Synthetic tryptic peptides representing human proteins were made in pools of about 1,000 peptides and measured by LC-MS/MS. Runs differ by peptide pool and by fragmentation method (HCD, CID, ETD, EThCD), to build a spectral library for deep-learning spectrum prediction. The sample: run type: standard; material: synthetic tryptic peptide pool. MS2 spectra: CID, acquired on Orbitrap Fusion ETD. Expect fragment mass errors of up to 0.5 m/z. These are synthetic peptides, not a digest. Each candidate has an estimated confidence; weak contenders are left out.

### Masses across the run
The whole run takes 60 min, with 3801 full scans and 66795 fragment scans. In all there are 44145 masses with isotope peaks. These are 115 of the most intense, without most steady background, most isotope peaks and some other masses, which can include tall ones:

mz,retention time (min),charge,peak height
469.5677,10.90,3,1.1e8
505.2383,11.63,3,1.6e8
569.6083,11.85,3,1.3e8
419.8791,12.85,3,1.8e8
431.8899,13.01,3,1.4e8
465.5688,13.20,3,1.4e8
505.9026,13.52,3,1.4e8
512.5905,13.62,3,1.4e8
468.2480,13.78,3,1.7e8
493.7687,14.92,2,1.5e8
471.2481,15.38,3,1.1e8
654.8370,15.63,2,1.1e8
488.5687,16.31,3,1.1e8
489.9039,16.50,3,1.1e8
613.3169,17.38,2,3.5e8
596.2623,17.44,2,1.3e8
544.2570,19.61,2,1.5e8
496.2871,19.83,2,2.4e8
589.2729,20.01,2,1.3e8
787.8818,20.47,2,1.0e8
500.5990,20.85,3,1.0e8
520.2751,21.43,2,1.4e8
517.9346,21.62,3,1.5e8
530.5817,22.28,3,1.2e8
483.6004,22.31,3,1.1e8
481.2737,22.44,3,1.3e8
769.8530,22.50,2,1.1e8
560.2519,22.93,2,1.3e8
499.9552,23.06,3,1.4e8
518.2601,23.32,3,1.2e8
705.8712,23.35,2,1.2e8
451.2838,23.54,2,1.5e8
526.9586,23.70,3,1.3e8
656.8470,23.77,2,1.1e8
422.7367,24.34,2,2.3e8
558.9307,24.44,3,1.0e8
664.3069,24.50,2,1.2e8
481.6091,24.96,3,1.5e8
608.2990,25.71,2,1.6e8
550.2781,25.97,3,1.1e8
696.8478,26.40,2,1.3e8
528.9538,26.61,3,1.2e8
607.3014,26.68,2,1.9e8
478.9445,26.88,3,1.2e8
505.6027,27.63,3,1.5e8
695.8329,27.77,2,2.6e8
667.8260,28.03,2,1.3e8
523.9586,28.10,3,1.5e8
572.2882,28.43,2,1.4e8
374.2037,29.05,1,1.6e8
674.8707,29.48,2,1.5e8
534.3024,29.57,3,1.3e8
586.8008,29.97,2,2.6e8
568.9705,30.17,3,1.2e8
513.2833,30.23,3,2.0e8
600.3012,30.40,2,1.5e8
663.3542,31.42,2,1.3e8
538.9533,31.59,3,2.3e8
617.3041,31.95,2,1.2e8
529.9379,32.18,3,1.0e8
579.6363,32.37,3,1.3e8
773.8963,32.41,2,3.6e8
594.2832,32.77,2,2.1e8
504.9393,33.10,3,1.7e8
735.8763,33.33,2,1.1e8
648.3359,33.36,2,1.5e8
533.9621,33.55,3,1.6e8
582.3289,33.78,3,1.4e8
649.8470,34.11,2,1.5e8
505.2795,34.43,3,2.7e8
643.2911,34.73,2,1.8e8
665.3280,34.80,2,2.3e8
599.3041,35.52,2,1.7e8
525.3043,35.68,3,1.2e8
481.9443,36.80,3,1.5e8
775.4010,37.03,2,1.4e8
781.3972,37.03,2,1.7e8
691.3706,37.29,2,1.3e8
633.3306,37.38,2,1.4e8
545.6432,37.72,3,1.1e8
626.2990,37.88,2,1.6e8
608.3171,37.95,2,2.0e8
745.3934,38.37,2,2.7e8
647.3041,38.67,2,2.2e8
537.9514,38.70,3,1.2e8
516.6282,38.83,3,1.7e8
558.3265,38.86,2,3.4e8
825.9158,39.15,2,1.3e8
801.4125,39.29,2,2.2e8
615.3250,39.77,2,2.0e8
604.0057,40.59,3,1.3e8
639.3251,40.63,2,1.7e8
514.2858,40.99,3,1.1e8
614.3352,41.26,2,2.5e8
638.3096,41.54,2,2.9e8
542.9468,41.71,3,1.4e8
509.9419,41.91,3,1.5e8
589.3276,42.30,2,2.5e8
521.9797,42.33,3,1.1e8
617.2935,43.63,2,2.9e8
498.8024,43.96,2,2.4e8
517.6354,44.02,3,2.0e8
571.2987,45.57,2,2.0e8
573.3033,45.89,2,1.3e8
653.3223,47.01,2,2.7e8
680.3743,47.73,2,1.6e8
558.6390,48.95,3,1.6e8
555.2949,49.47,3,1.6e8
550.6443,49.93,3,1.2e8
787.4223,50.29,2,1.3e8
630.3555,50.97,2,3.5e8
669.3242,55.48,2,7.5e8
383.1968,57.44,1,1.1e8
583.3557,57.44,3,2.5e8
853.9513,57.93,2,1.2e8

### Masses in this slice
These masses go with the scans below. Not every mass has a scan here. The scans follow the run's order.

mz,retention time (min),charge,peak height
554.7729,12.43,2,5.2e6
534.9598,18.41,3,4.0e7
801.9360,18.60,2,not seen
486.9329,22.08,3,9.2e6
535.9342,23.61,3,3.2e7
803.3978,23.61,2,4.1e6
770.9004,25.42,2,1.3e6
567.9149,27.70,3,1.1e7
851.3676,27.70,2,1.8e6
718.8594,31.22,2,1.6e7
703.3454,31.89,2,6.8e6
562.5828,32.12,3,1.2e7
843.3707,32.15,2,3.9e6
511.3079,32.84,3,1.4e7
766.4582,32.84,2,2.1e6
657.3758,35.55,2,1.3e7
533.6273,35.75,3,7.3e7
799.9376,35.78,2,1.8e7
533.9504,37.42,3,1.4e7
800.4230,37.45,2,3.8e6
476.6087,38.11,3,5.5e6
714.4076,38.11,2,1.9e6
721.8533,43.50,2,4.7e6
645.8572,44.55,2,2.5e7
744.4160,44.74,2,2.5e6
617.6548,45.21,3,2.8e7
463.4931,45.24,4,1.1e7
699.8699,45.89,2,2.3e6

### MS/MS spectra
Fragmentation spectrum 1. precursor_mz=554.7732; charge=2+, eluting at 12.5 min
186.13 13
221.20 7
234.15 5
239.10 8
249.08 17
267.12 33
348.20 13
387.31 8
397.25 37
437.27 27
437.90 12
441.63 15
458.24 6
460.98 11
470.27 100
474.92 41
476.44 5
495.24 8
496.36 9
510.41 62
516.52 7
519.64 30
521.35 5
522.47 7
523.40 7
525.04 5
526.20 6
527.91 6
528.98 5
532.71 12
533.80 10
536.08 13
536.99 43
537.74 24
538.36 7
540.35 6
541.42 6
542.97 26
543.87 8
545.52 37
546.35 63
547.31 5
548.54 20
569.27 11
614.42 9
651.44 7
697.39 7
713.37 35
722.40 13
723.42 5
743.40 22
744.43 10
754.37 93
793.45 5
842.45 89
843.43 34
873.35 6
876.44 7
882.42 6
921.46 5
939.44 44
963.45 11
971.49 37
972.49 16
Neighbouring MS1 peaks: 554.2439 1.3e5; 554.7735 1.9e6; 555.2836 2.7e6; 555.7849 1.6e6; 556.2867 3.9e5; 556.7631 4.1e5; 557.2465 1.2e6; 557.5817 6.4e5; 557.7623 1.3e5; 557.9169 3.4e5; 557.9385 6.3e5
Plausible peptides:
#1 HEVERAPEAA | very high, 99%
Peak assignments:
  842.45 y(8)
  510.41 b(9)^2
  474.92 b(8)^2
  545.52 precursor-H2O^2
  971.49 y(9)
  843.43 y(8) isotope
  267.12 b(2)
  743.40 y(7)
  249.08 b(2)-H2O
  972.49 y(9) isotope
  722.40 b(6)
  348.20 b(3)-H2O
  744.43 y(7) isotope
  614.42 y(6)
  387.31 y(4)
  495.24 b(4)
  239.10 a(2)
  651.44 b(5)
  458.24 y(5)
  723.42 b(6) isotope

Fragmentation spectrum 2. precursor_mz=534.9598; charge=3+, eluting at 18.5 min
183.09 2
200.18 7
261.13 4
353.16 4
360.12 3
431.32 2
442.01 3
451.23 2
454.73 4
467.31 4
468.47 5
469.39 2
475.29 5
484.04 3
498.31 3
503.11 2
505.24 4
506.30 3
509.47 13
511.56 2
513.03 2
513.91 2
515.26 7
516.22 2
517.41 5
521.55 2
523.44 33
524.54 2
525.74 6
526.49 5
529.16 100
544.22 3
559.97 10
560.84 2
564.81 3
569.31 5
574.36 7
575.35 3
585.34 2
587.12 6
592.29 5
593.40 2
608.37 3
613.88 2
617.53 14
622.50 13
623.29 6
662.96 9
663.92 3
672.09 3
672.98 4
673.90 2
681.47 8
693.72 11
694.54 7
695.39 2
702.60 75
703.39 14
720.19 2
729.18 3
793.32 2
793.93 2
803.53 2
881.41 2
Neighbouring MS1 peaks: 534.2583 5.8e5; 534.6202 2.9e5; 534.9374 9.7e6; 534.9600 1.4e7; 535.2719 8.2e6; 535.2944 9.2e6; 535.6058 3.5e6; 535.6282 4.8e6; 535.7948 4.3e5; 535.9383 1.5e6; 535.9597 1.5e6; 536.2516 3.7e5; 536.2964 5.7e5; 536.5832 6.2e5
Plausible peptides:
#1 AQC[+57.0215]AIKQTQVTVQK | very high, 99%
Peak assignments:
  529.16 precursor-H2O^3
  702.60 y(6) or y(12)^2
  622.50 y(11)^2
  693.72 y(12)-H2O^2 or y(12)-NH3^2
  574.36 y(5)
  200.18 b(2)
  515.26 b(9)^2
  587.12 y(10)^2
  475.29 y(4)
  360.12 b(3)
  564.81 b(10)^2
  544.22 b(5)
  575.35 y(5) isotope
  451.23 b(8)^2
  183.09 b(2)-NH3
  803.53 y(7)

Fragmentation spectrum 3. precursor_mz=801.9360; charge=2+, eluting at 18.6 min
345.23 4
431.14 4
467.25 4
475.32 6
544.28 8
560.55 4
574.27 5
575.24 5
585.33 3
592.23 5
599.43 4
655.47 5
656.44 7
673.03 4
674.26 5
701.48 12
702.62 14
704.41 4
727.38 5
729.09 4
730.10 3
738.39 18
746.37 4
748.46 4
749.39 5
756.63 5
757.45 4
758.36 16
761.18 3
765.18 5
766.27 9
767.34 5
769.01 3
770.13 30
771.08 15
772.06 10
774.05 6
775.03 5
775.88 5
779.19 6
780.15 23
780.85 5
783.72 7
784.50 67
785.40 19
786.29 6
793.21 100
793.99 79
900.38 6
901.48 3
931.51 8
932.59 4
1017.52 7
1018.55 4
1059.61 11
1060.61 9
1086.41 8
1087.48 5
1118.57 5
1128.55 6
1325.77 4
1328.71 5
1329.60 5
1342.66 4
The same neutral mass as scan 2, at another charge and at about the same time. The peaks in common include that scan's b(5), y(4) and y(5).
Plausible peptides:
#1 AQC[+57.0215]AIKQTQVTVQK | very high, 99%
Peak assignments:
  793.21 precursor-H2O^2
  702.62 y(12)^2 or y(6)
  1059.61 y(9)
  766.27 y(13)^2
  1060.61 y(9) isotope
  544.28 b(5)
  931.51 y(8)
  1128.55 b(10)
  475.32 y(4)
  1328.71 b(12)
  655.47 b(6)-NH3
  574.27 y(5)
  1329.60 b(12) isotope
  932.59 y(8) isotope
  431.14 b(4)
  901.48 b(8)

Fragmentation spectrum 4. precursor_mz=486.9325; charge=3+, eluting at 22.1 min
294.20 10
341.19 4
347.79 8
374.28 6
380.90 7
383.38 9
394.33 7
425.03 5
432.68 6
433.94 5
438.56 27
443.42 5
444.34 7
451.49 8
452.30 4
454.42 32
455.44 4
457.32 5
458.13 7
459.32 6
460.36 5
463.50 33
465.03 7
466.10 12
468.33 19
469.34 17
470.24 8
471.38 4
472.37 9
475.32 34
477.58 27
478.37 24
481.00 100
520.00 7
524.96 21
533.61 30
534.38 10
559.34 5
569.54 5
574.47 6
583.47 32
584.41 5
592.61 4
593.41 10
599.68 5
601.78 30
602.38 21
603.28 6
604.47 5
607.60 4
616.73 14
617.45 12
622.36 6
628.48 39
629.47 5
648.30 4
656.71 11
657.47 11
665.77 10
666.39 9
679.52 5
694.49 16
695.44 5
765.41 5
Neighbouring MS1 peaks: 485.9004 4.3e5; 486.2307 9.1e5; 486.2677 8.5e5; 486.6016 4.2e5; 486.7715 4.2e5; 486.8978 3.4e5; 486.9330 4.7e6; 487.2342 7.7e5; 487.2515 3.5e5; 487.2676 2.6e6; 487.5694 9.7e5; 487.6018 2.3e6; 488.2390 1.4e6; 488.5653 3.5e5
Plausible peptides:
#1 AGQHRGSATSLVFK | very high, 99%
Peak assignments:
  481.00 precursor-H2O^3
  463.50 y(13)^3
  583.47 b(12)^2
  601.78 y(11)^2
  533.61 y(10)^2
  477.58 b(10)^2
  438.56 b(13)^3 or y(12)-H2O^3
  468.33 b(10)-H2O^2
  665.77 y(12)^2
  593.41 y(5)
  294.20 y(2)
  383.38 y(7)^2 or b(8)^2
  394.33 b(4)

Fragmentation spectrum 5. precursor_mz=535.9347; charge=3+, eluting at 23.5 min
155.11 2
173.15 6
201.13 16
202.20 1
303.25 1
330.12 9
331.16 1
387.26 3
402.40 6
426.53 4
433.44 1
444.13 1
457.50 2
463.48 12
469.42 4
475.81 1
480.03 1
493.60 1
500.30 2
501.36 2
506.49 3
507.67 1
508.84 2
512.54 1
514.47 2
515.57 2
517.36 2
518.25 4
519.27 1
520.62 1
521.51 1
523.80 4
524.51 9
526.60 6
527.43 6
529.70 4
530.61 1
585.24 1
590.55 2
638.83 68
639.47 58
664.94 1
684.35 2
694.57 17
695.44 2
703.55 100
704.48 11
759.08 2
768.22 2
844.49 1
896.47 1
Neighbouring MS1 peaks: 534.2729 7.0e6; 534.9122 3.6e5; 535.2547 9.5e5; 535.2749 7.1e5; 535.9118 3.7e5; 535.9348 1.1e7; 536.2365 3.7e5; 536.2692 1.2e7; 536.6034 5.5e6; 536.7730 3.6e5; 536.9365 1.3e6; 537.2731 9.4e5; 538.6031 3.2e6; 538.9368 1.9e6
Plausible peptides:
#1 AEEPDNFSSKVVQR | very high, 99%
Peak assignments:
  703.55 y(12)^2
  638.83 y(11)^2
  694.57 y(12)-H2O^2
  201.13 b(2)
  463.48 y(12)-H2O^3
  330.12 b(3)
  173.15 a(2)
  523.80 y(9)-H2O^2
  426.53 y(11)^3
  469.42 y(12)^3
  768.22 y(13)^2
  590.55 y(10)^2

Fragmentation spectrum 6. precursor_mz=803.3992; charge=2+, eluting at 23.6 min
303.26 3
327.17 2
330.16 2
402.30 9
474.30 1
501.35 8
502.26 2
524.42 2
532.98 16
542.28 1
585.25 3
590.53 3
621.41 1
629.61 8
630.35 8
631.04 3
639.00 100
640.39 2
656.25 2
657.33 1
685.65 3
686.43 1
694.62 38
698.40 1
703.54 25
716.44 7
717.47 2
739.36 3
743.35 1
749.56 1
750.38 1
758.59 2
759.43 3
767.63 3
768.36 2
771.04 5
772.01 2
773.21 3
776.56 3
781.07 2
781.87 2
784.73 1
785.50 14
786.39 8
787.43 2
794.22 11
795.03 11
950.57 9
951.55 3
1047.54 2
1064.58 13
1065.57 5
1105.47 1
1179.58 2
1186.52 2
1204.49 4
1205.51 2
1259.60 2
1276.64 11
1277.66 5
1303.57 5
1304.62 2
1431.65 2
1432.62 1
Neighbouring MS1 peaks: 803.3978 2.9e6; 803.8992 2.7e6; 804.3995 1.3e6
Same neutral mass as scan 5, in a different charge state and at about the same time. Recurring here: that scan's b(3), y(10)^2, y(11)^2 and y(12)^2.
Plausible peptides:
#1 AEEPDNFSSKVVQR | very high, 99%
Peak assignments:
  639.00 y(11)^2
  694.62 y(12)-H2O^2
  703.54 y(12)^2
  532.98 y(9)^2
  785.50 y(7)-H2O
  1064.58 y(9)
  1276.64 y(11)
  794.22 precursor-H2O^2
  402.30 y(3)
  950.57 y(8)
  501.35 y(4)
  786.39 y(7)-H2O isotope
  716.44 y(6)
  1065.57 y(9) isotope
  1277.66 y(11) isotope
  1303.57 b(12)
  1204.49 b(11)
  951.55 y(8) isotope
  303.26 y(2)
  590.53 y(10)^2
  717.47 y(6) isotope
  1259.60 y(11)-NH3
  656.25 b(6)
  1431.65 b(13)
  1304.62 b(12) isotope
  502.26 y(4) isotope
  330.16 b(3)
  1205.51 b(11) isotope
  1105.47 b(10)
  1432.62 b(13) isotope

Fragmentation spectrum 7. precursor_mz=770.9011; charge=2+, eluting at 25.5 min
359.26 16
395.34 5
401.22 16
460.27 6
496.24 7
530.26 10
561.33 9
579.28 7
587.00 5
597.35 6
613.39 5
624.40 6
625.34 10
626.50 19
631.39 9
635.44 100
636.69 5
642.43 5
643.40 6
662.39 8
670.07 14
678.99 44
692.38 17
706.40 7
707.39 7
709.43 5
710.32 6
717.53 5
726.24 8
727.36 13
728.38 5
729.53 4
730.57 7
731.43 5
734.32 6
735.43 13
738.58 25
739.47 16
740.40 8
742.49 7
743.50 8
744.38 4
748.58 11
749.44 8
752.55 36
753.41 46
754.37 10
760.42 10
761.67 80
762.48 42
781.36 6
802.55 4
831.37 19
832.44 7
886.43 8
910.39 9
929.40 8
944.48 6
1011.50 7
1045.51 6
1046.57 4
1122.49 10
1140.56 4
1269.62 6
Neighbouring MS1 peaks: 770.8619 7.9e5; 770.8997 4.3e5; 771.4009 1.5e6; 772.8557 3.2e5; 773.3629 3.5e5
Plausible peptides:
#1 ALSPGTQSHTC[+57.0215]LLR | very high, 99%
Peak assignments:
  635.44 y(11)^2
  761.67 precursor-H2O^2
  678.99 y(12)^2
  626.50 y(11)-H2O^2
  401.22 y(3)
  670.07 y(12)-H2O^2
  735.43 y(13)^2
  1122.49 b(11)-H2O
  561.33 y(4)
  886.43 y(7)
  662.39 y(5)
  742.49 b(8)
  1269.62 y(11)
  781.36 y(6)-H2O
  587.00 y(10)^2
  1140.56 b(11)

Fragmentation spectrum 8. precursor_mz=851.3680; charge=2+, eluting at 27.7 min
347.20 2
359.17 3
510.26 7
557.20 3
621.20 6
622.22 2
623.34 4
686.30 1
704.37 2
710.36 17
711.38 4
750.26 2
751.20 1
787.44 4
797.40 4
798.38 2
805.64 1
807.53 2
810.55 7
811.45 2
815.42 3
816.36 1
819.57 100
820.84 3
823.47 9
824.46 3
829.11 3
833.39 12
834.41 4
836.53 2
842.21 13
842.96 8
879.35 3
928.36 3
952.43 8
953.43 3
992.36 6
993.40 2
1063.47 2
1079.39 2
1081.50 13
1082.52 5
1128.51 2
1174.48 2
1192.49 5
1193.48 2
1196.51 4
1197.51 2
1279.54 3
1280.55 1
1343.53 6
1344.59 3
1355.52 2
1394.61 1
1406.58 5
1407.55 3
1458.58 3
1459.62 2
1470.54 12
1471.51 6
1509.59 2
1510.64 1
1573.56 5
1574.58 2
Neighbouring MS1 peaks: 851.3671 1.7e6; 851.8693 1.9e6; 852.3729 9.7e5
Plausible peptides:
#1 KDDM[+15.9949]DEEISIYDGR | very high, 99%
Peak assignments:
  710.36 y(6)
  1081.50 y(9)
  842.21 precursor-H2O^2
  1470.54 b(12)
  823.47 y(7)
  952.43 y(8)
  510.26 y(4)
  992.36 b(8)
  1471.51 b(12) isotope
  1343.53 y(11)
  621.20 b(5)
  1573.56 y(13)
  1192.49 b(10)
  1082.52 y(9) isotope
  711.38 y(6) isotope
  787.44 y(13)^2
  623.34 y(5)
  1196.51 y(10)
  1458.58 y(12)
  953.43 y(8) isotope
  1344.59 y(11) isotope
  879.35 b(7)
  824.46 y(7) isotope
  359.17 b(3)
  1574.58 y(13) isotope
  750.26 b(6)
  1459.62 y(12) isotope
  1197.51 y(10) isotope
  993.40 b(8) isotope
  1063.47 y(9)-H2O
  1509.59 b(13)-H2O
  1355.52 b(11)
  1193.48 b(10) isotope
  1174.48 b(10)-H2O
  622.22 b(5) isotope
  1079.39 b(9)
  751.20 b(6) isotope

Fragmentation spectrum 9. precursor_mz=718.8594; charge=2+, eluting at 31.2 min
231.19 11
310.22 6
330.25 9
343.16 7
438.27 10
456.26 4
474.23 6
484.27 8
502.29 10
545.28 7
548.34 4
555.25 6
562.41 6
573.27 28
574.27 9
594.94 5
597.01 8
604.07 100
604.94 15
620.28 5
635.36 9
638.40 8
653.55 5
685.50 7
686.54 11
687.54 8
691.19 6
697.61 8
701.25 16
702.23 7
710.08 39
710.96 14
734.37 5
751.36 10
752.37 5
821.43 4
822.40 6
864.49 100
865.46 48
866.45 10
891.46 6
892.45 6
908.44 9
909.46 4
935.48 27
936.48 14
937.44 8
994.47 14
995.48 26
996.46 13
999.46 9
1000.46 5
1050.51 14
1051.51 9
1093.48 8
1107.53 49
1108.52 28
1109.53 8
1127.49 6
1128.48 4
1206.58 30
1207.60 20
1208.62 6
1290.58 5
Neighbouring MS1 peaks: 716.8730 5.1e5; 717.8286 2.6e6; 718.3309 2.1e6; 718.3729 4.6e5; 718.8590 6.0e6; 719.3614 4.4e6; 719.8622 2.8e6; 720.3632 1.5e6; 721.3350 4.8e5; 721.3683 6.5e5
Plausible peptides:
#1 MVVGDAPESIQYK | very high, 99%
Peak assignments:
  604.07 y(11)^2
  864.49 y(7)
  1107.53 y(10)
  865.46 y(7) isotope
  710.08 precursor-H2O^2
  1206.58 y(11)
  1108.52 y(10) isotope
  573.27 b(6)
  935.48 y(8)
  1207.60 y(11) isotope
  1050.51 y(9)
  936.48 y(8) isotope
  231.19 b(2)
  438.27 y(3)
  502.29 b(5)
  574.27 b(6) isotope
  330.25 b(3)
  1051.51 y(9) isotope
  999.46 b(10)
  638.40 y(5)
  484.27 b(5)-H2O
  555.25 b(6)-H2O
  310.22 y(2)
  1127.49 b(11)
  474.23 a(5)
  1000.46 b(10) isotope
  653.55 y(12)^2
  1290.58 b(12)
  620.28 y(5)-H2O
  1128.48 b(11) isotope

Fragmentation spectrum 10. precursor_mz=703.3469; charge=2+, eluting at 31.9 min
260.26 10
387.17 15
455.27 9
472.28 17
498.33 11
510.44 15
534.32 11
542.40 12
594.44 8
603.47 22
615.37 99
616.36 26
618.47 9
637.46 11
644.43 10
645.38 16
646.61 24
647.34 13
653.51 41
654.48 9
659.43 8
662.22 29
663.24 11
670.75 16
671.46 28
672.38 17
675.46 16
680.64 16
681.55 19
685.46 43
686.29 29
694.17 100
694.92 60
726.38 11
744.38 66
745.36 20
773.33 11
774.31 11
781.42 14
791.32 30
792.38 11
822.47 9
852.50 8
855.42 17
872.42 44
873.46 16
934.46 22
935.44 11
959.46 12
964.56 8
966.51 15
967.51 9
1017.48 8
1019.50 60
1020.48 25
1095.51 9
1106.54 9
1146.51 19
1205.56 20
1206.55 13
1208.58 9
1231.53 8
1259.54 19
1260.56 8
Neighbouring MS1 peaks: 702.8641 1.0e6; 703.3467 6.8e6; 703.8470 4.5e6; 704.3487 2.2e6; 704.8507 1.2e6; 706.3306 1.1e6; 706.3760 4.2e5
Plausible peptides:
#1 QEMARQKSGNEK | moderate, 75%
Peak assignments:
  694.17 precursor-H2O^2
  744.38 b(6)
  872.42 b(7)
  662.22 y(6)
  745.36 b(6) isotope
  1259.54 b(11)
  855.42 b(7)-NH3
  873.46 b(7) isotope
  959.46 b(8)
  726.38 b(6)-H2O
  663.24 y(6) isotope
  534.32 y(5)
  773.33 y(7)-NH3
  1017.48 y(9)

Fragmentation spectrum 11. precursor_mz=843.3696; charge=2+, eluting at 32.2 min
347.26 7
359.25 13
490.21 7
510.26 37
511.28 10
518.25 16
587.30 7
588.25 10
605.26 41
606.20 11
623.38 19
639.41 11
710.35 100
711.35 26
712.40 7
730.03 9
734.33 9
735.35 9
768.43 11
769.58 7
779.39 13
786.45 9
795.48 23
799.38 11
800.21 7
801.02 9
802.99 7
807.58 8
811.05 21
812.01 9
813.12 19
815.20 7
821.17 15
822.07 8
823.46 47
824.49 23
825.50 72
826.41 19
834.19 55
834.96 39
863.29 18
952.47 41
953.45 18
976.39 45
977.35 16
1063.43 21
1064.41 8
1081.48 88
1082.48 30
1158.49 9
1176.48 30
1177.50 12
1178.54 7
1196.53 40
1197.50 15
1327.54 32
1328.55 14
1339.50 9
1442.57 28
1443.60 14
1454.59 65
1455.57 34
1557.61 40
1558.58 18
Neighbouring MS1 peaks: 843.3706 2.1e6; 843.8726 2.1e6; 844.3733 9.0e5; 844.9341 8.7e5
Against scan 8, the neutral mass is about 16.00 Da lighter. Shared peaks include scan 8's b(3), y(4), y(5), y(6), y(7), y(8), y(9) and y(10). Shifted by that mass: scan 8's b(5) to 605.26, b(6) to 734.33, b(7) to 863.29, b(8) to 976.39, b(9) to 1063.43.
Plausible peptides:
#1 KDDMDEEISIYDGR | very high, 99%
Peak assignments:
  710.35 y(6)
  1081.48 y(9)
  1454.59 b(12)
  834.19 precursor-H2O^2
  823.46 y(7)
  976.39 b(8)
  605.26 b(5)
  952.47 y(8)
  1557.61 y(13)
  1196.53 y(10)
  510.26 y(4)
  1455.57 b(12) isotope
  1327.54 y(11)
  1176.48 b(10)
  1082.48 y(9) isotope
  1442.57 y(12)
  711.35 y(6) isotope
  824.49 y(7) isotope
  1063.43 b(9)
  623.38 y(5)
  1558.58 y(13) isotope
  953.45 y(8) isotope
  863.29 b(7)
  977.35 b(8) isotope
  1197.50 y(10) isotope
  1328.55 y(11) isotope
  1443.60 y(12) isotope
  779.39 y(13)^2
  359.25 b(3)
  1177.50 b(10) isotope
  606.20 b(5) isotope
  511.28 y(4) isotope
  588.25 b(5)-NH3
  734.33 b(6)
  1158.49 b(10)-H2O
  1339.50 b(11)
  1064.41 b(9) isotope
  347.26 y(3)
  587.30 b(5)-H2O
  490.21 b(4)

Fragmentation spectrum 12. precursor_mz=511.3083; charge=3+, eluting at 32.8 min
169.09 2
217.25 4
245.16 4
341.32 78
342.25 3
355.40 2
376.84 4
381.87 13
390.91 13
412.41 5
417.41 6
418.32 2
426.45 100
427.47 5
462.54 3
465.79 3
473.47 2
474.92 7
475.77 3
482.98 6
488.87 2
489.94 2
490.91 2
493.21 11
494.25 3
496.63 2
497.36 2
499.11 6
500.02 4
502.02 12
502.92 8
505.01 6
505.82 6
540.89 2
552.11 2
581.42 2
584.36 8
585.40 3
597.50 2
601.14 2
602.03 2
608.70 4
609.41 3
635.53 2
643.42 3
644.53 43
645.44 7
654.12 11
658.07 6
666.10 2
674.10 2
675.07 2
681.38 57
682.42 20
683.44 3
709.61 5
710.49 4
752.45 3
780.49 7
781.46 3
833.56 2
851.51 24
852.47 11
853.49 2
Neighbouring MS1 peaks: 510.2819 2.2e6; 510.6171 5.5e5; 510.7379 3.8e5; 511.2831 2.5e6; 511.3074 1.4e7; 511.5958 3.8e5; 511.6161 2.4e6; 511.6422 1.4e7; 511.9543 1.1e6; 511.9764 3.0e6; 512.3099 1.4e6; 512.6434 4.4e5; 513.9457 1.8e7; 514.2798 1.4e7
Plausible peptides:
#1 RPQLLTAAPPLQAR | very high, 99%
Peak assignments:
  426.45 b(8)^2
  341.32 y(6)^2
  681.38 y(6)
  851.51 b(8)
  682.42 y(6) isotope
  390.91 b(7)^2
  381.87 b(7)-H2O^2
  852.47 b(8) isotope
  584.36 y(5)
  474.92 b(9)^2
  780.49 b(7)
  412.41 y(8)^2
  376.84 y(7)^2
  752.45 y(7)
  781.46 b(7) isotope
  585.40 y(5) isotope

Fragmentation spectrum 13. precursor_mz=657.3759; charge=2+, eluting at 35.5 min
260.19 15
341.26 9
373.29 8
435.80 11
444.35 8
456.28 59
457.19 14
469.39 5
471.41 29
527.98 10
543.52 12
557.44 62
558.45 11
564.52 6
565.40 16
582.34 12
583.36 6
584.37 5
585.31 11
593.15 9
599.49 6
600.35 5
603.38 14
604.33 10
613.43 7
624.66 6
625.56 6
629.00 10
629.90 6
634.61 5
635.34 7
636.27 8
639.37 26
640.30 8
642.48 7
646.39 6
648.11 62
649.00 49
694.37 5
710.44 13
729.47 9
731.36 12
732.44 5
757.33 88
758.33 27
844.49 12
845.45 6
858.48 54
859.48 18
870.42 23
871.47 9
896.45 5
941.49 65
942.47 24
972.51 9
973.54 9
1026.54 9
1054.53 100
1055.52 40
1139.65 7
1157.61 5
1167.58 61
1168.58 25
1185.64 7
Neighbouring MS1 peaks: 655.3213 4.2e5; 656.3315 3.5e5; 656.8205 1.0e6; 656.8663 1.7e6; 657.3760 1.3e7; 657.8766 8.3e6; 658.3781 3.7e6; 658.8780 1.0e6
Plausible peptides:
#1 RALDEGDIALLK | very high, 99%
Peak assignments:
  1054.53 b(10)
  757.33 b(7)
  941.49 b(9)
  557.44 y(5)
  648.11 precursor-H2O^2
  1167.58 b(11)
  456.28 b(4)
  858.48 y(8)
  1055.52 b(10) isotope
  471.41 b(9)^2
  758.33 b(7) isotope
  1168.58 b(11) isotope
  942.47 b(9) isotope
  870.42 b(8)
  859.48 y(8) isotope
  260.19 y(2)
  457.19 b(4) isotope
  435.80 b(8)^2
  558.45 y(5) isotope
  585.31 b(5)
  527.98 b(10)^2
  871.47 b(8) isotope
  1026.54 a(10)
  729.47 y(7)
  341.26 b(3)
  973.54 y(9)
  444.35 y(4)
  373.29 y(3)
  642.48 b(6)
  1157.61 y(11)

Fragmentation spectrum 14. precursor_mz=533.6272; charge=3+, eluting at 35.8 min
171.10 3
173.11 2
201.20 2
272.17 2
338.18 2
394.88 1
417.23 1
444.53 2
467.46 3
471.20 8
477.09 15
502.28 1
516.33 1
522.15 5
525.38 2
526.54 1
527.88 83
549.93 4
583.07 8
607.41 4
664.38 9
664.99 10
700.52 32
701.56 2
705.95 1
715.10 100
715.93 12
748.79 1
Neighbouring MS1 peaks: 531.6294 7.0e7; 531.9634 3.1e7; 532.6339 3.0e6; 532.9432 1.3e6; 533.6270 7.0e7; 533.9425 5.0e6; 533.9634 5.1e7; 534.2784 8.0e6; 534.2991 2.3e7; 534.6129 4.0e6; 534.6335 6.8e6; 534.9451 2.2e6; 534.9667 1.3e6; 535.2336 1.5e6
Plausible peptides:
#1 GITYNYVISSRLGR | very high, 99%
Peak assignments:
  715.10 y(12)^2
  527.88 precursor-H2O^3
  477.09 y(12)^3
  664.38 y(11)^2
  583.07 y(10)^2
  549.93 b(10)^2
  171.10 b(2)
  272.17 b(3)

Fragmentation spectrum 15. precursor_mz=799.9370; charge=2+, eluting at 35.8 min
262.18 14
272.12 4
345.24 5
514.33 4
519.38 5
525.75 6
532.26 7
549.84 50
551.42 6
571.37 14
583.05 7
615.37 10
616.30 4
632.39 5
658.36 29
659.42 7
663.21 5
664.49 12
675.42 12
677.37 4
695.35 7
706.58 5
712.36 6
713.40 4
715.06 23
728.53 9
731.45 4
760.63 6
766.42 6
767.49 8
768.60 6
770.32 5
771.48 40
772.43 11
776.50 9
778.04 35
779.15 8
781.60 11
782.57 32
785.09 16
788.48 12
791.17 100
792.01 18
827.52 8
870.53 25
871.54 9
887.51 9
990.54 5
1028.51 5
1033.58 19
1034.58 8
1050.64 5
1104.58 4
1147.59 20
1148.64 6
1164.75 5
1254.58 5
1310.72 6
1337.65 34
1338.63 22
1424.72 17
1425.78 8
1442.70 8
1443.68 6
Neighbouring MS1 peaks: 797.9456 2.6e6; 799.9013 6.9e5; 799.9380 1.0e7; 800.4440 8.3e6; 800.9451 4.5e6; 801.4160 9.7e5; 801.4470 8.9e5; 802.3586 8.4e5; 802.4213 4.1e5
Same neutral mass as scan 14, at another charge and at about the same time. Recurring here: that scan's b(3), y(10)^2, y(11)^2 and y(12)^2.
Plausible peptides:
#1 GITYNYVISSRLGR | very high, 99%
Peak assignments:
  791.17 precursor-H2O^2
  771.48 y(13)^2
  658.36 y(6)-NH3
  870.53 y(8)-NH3
  715.06 y(12)^2
  1147.59 y(10)-NH3
  1033.58 y(9)-NH3
  1424.72 b(13)
  571.37 y(5)-NH3
  788.48 y(7)
  664.49 y(11)^2
  675.42 y(6)
  887.51 y(8)
  871.54 y(8)-NH3 isotope
  1425.78 b(13) isotope
  1034.58 y(9)-NH3 isotope
  659.42 y(6)-NH3 isotope
  583.05 y(10)^2
  695.35 b(6)-NH3
  532.26 b(5)-NH3
  1148.64 y(10)-NH3 isotope
  712.36 b(6)
  1310.72 y(11)-NH3
  525.75 y(9)^2
  770.32 y(7)-H2O
  1254.58 b(11)
  1164.75 y(10)
  345.24 y(3)
  1050.64 y(9)
  272.12 b(3)

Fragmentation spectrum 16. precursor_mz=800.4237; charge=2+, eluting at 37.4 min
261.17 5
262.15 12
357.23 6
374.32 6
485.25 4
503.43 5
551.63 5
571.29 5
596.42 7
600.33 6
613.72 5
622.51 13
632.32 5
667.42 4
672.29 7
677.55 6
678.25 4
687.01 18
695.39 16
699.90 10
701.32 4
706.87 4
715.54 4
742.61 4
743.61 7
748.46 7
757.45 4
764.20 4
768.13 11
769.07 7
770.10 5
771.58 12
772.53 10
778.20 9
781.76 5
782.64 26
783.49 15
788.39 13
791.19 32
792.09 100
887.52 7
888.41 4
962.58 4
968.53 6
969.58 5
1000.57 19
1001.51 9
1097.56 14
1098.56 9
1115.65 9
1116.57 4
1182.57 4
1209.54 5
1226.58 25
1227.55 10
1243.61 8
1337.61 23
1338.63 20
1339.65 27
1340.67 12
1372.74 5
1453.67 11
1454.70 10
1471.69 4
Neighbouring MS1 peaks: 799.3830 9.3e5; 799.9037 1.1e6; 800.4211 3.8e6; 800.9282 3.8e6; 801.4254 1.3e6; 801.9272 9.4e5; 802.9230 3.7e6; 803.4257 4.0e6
Plausible peptides:
#1 NLEQDLVREELNK | very high, 99%
Peak assignments:
  791.19 precursor-H2O^2
  1339.65 b(11)
  1226.58 b(10)
  1000.57 y(8)
  687.01 y(11)^2
  695.39 b(6)-H2O
  1097.56 b(9)
  788.39 y(6)
  622.51 y(10)^2
  1340.67 b(11) isotope
  1453.67 b(12)
  1454.70 b(12) isotope
  1227.55 b(10) isotope
  1115.65 y(9)
  1001.51 y(8) isotope
  1243.61 y(10)
  743.61 y(12)^2
  887.52 y(7)
  968.53 b(8)
  374.32 y(3)
  600.33 b(5)
  503.43 y(4)
  261.17 y(2)
  1209.54 b(10)-NH3
  1372.74 y(11)
  632.32 y(5)
  969.58 b(8) isotope
  1116.57 y(9) isotope
  888.41 y(7) isotope

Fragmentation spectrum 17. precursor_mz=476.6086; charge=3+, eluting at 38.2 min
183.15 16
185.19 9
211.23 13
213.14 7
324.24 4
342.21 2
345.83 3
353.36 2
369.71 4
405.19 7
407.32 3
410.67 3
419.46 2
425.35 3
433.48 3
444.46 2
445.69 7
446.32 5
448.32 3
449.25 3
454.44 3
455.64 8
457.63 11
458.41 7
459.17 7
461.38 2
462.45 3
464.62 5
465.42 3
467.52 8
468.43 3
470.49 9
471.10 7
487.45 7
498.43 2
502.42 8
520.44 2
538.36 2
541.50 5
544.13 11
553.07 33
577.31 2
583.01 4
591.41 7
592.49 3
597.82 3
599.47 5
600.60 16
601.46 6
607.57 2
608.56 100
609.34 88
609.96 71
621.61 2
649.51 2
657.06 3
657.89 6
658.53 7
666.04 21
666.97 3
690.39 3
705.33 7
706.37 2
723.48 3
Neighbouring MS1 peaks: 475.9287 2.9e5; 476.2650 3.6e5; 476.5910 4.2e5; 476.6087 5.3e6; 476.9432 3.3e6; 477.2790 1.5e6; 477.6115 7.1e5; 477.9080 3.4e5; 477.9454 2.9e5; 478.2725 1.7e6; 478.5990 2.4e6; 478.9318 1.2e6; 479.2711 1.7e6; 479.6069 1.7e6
Plausible peptides:
#1 PIITLGKNWTER | high, 90%
Peak assignments:
  553.07 y(9)^2
  666.04 y(11)^2
  183.15 a(2)
  600.60 y(10)-H2O^2
  211.23 b(2)
  502.42 y(8)^2
  405.19 y(3)
  591.41 y(4)
  705.33 y(5)
  324.24 b(3)
  592.49 y(4) isotope
  425.35 b(4)
  723.48 b(7)
  538.36 b(5)
  706.37 y(5) isotope

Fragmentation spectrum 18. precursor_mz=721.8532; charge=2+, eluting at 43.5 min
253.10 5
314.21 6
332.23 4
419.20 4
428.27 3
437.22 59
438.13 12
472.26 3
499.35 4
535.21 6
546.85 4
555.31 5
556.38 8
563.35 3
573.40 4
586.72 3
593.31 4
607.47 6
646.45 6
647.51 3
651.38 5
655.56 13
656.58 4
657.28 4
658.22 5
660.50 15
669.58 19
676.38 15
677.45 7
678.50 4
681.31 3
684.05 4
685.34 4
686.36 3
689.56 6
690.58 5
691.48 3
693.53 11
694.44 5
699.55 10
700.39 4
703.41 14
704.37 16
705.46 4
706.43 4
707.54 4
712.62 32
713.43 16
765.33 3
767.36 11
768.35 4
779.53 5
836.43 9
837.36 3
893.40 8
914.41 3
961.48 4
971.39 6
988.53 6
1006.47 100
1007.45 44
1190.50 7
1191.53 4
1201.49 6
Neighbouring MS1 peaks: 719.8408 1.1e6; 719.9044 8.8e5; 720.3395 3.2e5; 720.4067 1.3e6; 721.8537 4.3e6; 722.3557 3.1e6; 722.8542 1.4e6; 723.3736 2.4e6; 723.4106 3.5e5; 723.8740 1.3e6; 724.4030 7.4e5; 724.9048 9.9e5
Plausible peptides:
#1 LKTEGFC[+57.0215]GLPSFS | very high, 99%
Peak assignments:
  1006.47 b(9)
  437.22 y(4)
  1007.45 b(9) isotope
  712.62 precursor-H2O^2
  669.58 b(12)^2
  676.38 b(6)
  660.50 b(12)-H2O^2
  438.13 y(4) isotope
  767.36 y(7)
  836.43 b(7)
  893.40 b(8)
  677.45 b(6) isotope
  1190.50 b(11)
  988.53 b(9)-H2O
  1201.49 y(11)
  971.39 y(9)
  253.10 y(2)
  1191.53 b(11) isotope
  419.20 y(4)-H2O
  768.35 y(7) isotope
  914.41 y(8)
  837.36 b(7) isotope
  472.26 b(4)

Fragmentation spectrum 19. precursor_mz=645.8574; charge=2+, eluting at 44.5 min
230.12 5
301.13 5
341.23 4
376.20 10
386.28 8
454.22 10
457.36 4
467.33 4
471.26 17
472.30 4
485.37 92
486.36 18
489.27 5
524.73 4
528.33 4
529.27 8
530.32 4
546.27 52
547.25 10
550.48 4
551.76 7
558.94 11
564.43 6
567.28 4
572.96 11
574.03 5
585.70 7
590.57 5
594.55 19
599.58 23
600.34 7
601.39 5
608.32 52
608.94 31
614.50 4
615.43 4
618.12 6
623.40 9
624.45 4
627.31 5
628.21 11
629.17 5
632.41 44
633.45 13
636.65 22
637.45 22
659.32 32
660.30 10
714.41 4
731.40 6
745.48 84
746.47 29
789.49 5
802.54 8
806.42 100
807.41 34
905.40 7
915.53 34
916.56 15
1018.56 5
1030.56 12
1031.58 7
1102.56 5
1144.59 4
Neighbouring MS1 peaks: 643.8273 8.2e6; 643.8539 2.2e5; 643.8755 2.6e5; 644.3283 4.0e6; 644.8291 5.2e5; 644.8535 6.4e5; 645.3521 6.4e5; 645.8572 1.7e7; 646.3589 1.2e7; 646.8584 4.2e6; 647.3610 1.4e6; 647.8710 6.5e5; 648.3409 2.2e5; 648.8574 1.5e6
Plausible peptides:
#1 SGKLVFLGLDNAG | very high, 99%
Peak assignments:
  806.42 y(8)
  485.37 b(5)
  745.48 b(7)
  546.27 y(6)
  608.32 b(12)^2
  632.41 b(6)
  807.41 y(8) isotope
  915.53 b(9)
  659.32 y(7)
  746.47 b(7) isotope
  636.65 precursor-H2O^2
  486.36 b(5) isotope
  471.26 y(5)-H2O
  916.56 b(9) isotope
  633.45 b(6) isotope
  1030.56 b(10)
  572.96 b(11)^2
  660.30 y(7) isotope
  376.20 y(4)
  547.25 y(6) isotope
  386.28 b(4)
  802.54 b(8)
  529.27 y(6)-NH3
  1031.58 b(10) isotope
  905.40 y(9)
  489.27 y(5)
  1018.56 y(10)
  789.49 y(8)-NH3
  614.50 b(6)-H2O
  457.36 a(5)
  1144.59 b(11)
  528.33 y(6)-H2O
  467.33 b(5)-H2O

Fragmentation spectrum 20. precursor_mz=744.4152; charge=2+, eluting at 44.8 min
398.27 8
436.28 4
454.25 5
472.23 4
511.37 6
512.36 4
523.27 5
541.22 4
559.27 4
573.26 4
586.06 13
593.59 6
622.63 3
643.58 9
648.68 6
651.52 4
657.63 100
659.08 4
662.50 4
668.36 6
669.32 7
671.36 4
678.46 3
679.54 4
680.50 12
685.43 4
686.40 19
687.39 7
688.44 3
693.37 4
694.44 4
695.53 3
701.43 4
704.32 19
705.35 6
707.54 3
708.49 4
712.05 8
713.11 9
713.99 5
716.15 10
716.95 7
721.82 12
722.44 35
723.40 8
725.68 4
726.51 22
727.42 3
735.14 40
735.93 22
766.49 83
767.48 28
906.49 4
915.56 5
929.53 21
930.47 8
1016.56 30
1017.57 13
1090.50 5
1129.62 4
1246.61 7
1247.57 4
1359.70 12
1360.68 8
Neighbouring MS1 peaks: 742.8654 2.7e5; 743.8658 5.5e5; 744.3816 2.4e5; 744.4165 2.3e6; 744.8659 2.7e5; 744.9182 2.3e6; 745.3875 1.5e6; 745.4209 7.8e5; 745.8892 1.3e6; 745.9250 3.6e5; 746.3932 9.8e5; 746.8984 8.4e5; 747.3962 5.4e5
Plausible peptides: no reliable match

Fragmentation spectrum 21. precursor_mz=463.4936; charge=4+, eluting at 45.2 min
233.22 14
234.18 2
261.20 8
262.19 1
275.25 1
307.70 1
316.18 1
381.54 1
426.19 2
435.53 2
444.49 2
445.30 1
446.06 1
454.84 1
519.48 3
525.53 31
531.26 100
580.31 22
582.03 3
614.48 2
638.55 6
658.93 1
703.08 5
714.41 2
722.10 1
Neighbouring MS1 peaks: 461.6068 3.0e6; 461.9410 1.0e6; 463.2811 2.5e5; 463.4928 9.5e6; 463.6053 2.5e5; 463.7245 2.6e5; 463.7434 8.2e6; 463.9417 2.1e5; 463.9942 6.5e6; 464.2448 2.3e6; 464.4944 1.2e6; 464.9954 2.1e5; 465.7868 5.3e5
Plausible peptides:
#1 LFWETFHEFPLEKK | very high, 99%
Peak assignments:
  531.26 y(12)^3
  580.31 y(13)^3
  233.22 a(2)
  261.20 b(2)
  638.55 y(10)^2
  703.08 y(11)^2
  426.19 y(10)^3

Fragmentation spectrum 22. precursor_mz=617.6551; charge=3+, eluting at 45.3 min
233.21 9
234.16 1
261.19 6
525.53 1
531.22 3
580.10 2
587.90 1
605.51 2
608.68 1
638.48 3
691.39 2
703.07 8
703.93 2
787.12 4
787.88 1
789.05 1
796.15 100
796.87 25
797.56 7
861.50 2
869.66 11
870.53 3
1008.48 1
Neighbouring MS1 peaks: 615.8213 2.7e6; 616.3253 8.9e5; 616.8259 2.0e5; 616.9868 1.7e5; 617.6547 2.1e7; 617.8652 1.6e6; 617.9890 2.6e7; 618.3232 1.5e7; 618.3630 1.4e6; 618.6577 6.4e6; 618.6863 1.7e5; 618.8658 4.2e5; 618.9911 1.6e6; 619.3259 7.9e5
The same neutral mass as scan 21, at another charge and at about the same time. The peaks in common include that scan's b(2), y(10)^2, y(11)^2, y(12)^3 and y(13)^3.
Plausible peptides:
#1 LFWETFHEFPLEKK | high, 90%
Peak assignments:
  796.15 y(12)^2
  869.66 y(13)^2
  233.21 a(2)
  703.07 y(11)^2
  261.19 b(2)
  787.12 y(12)-H2O^2
  531.22 y(12)^3
  638.48 y(10)^2
  580.10 y(13)^3

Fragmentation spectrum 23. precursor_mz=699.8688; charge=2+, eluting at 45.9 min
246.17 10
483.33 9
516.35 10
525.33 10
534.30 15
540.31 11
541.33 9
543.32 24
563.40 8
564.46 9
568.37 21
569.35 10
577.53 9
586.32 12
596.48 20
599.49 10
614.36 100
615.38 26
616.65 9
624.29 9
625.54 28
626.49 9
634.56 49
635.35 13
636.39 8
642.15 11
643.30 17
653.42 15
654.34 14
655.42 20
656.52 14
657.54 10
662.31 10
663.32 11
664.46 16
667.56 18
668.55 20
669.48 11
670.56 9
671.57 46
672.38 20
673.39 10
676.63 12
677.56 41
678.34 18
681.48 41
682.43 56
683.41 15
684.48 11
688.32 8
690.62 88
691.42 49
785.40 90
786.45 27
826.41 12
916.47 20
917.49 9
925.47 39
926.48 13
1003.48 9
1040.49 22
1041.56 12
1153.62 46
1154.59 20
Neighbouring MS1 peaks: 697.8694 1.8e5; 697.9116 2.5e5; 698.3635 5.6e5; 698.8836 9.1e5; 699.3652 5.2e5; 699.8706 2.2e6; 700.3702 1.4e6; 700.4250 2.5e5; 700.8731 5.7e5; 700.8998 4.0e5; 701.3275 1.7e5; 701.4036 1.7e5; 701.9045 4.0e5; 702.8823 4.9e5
Plausible peptides:
#1 APKVSMPDVDLNL | very high, 99%
Peak assignments:
  614.36 b(6)
  785.40 y(7)
  690.62 precursor-H2O^2
  634.56 b(12)^2
  1153.62 b(11)
  925.47 b(9)
  786.45 y(7) isotope
  615.38 b(6) isotope
  1040.49 b(10)
  1154.59 b(11) isotope
  916.47 y(8)
  664.46 y(12)^2
  926.48 b(9) isotope
  1041.56 b(10) isotope
  826.41 b(8)
  586.32 a(6)
  246.17 y(2)
  1003.48 y(9)
  483.33 b(5)
  917.49 y(8) isotope
  688.32 y(6)

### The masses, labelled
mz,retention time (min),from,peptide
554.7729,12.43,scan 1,HEVERAPEAA
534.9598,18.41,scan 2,AQC[+57.0215]AIKQTQVTVQK
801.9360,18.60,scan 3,AQC[+57.0215]AIKQTQVTVQK
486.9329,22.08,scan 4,AGQHRGSATSLVFK
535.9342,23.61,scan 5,AEEPDNFSSKVVQR
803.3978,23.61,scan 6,AEEPDNFSSKVVQR
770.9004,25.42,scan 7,ALSPGTQSHTC[+57.0215]LLR
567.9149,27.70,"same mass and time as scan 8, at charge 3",KDDM[+15.9949]DEEISIYDGR
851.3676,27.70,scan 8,KDDM[+15.9949]DEEISIYDGR
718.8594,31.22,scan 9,MVVGDAPESIQYK
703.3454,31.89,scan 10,QEMARQKSGNEK (uncertain)
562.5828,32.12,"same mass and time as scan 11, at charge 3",KDDMDEEISIYDGR
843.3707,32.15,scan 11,KDDMDEEISIYDGR
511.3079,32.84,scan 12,RPQLLTAAPPLQAR
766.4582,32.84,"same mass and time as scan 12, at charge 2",RPQLLTAAPPLQAR
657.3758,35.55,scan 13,RALDEGDIALLK
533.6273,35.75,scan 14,GITYNYVISSRLGR
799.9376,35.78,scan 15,GITYNYVISSRLGR
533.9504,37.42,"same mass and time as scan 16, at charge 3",NLEQDLVREELNK
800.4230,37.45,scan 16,NLEQDLVREELNK
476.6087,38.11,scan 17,PIITLGKNWTER
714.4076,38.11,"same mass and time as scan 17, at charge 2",PIITLGKNWTER
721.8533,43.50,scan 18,LKTEGFC[+57.0215]GLPSFS
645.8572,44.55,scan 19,SGKLVFLGLDNAG
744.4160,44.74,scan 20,unknown
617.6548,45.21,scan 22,LFWETFHEFPLEKK
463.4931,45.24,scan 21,LFWETFHEFPLEKK
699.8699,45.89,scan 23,APKVSMPDVDLNL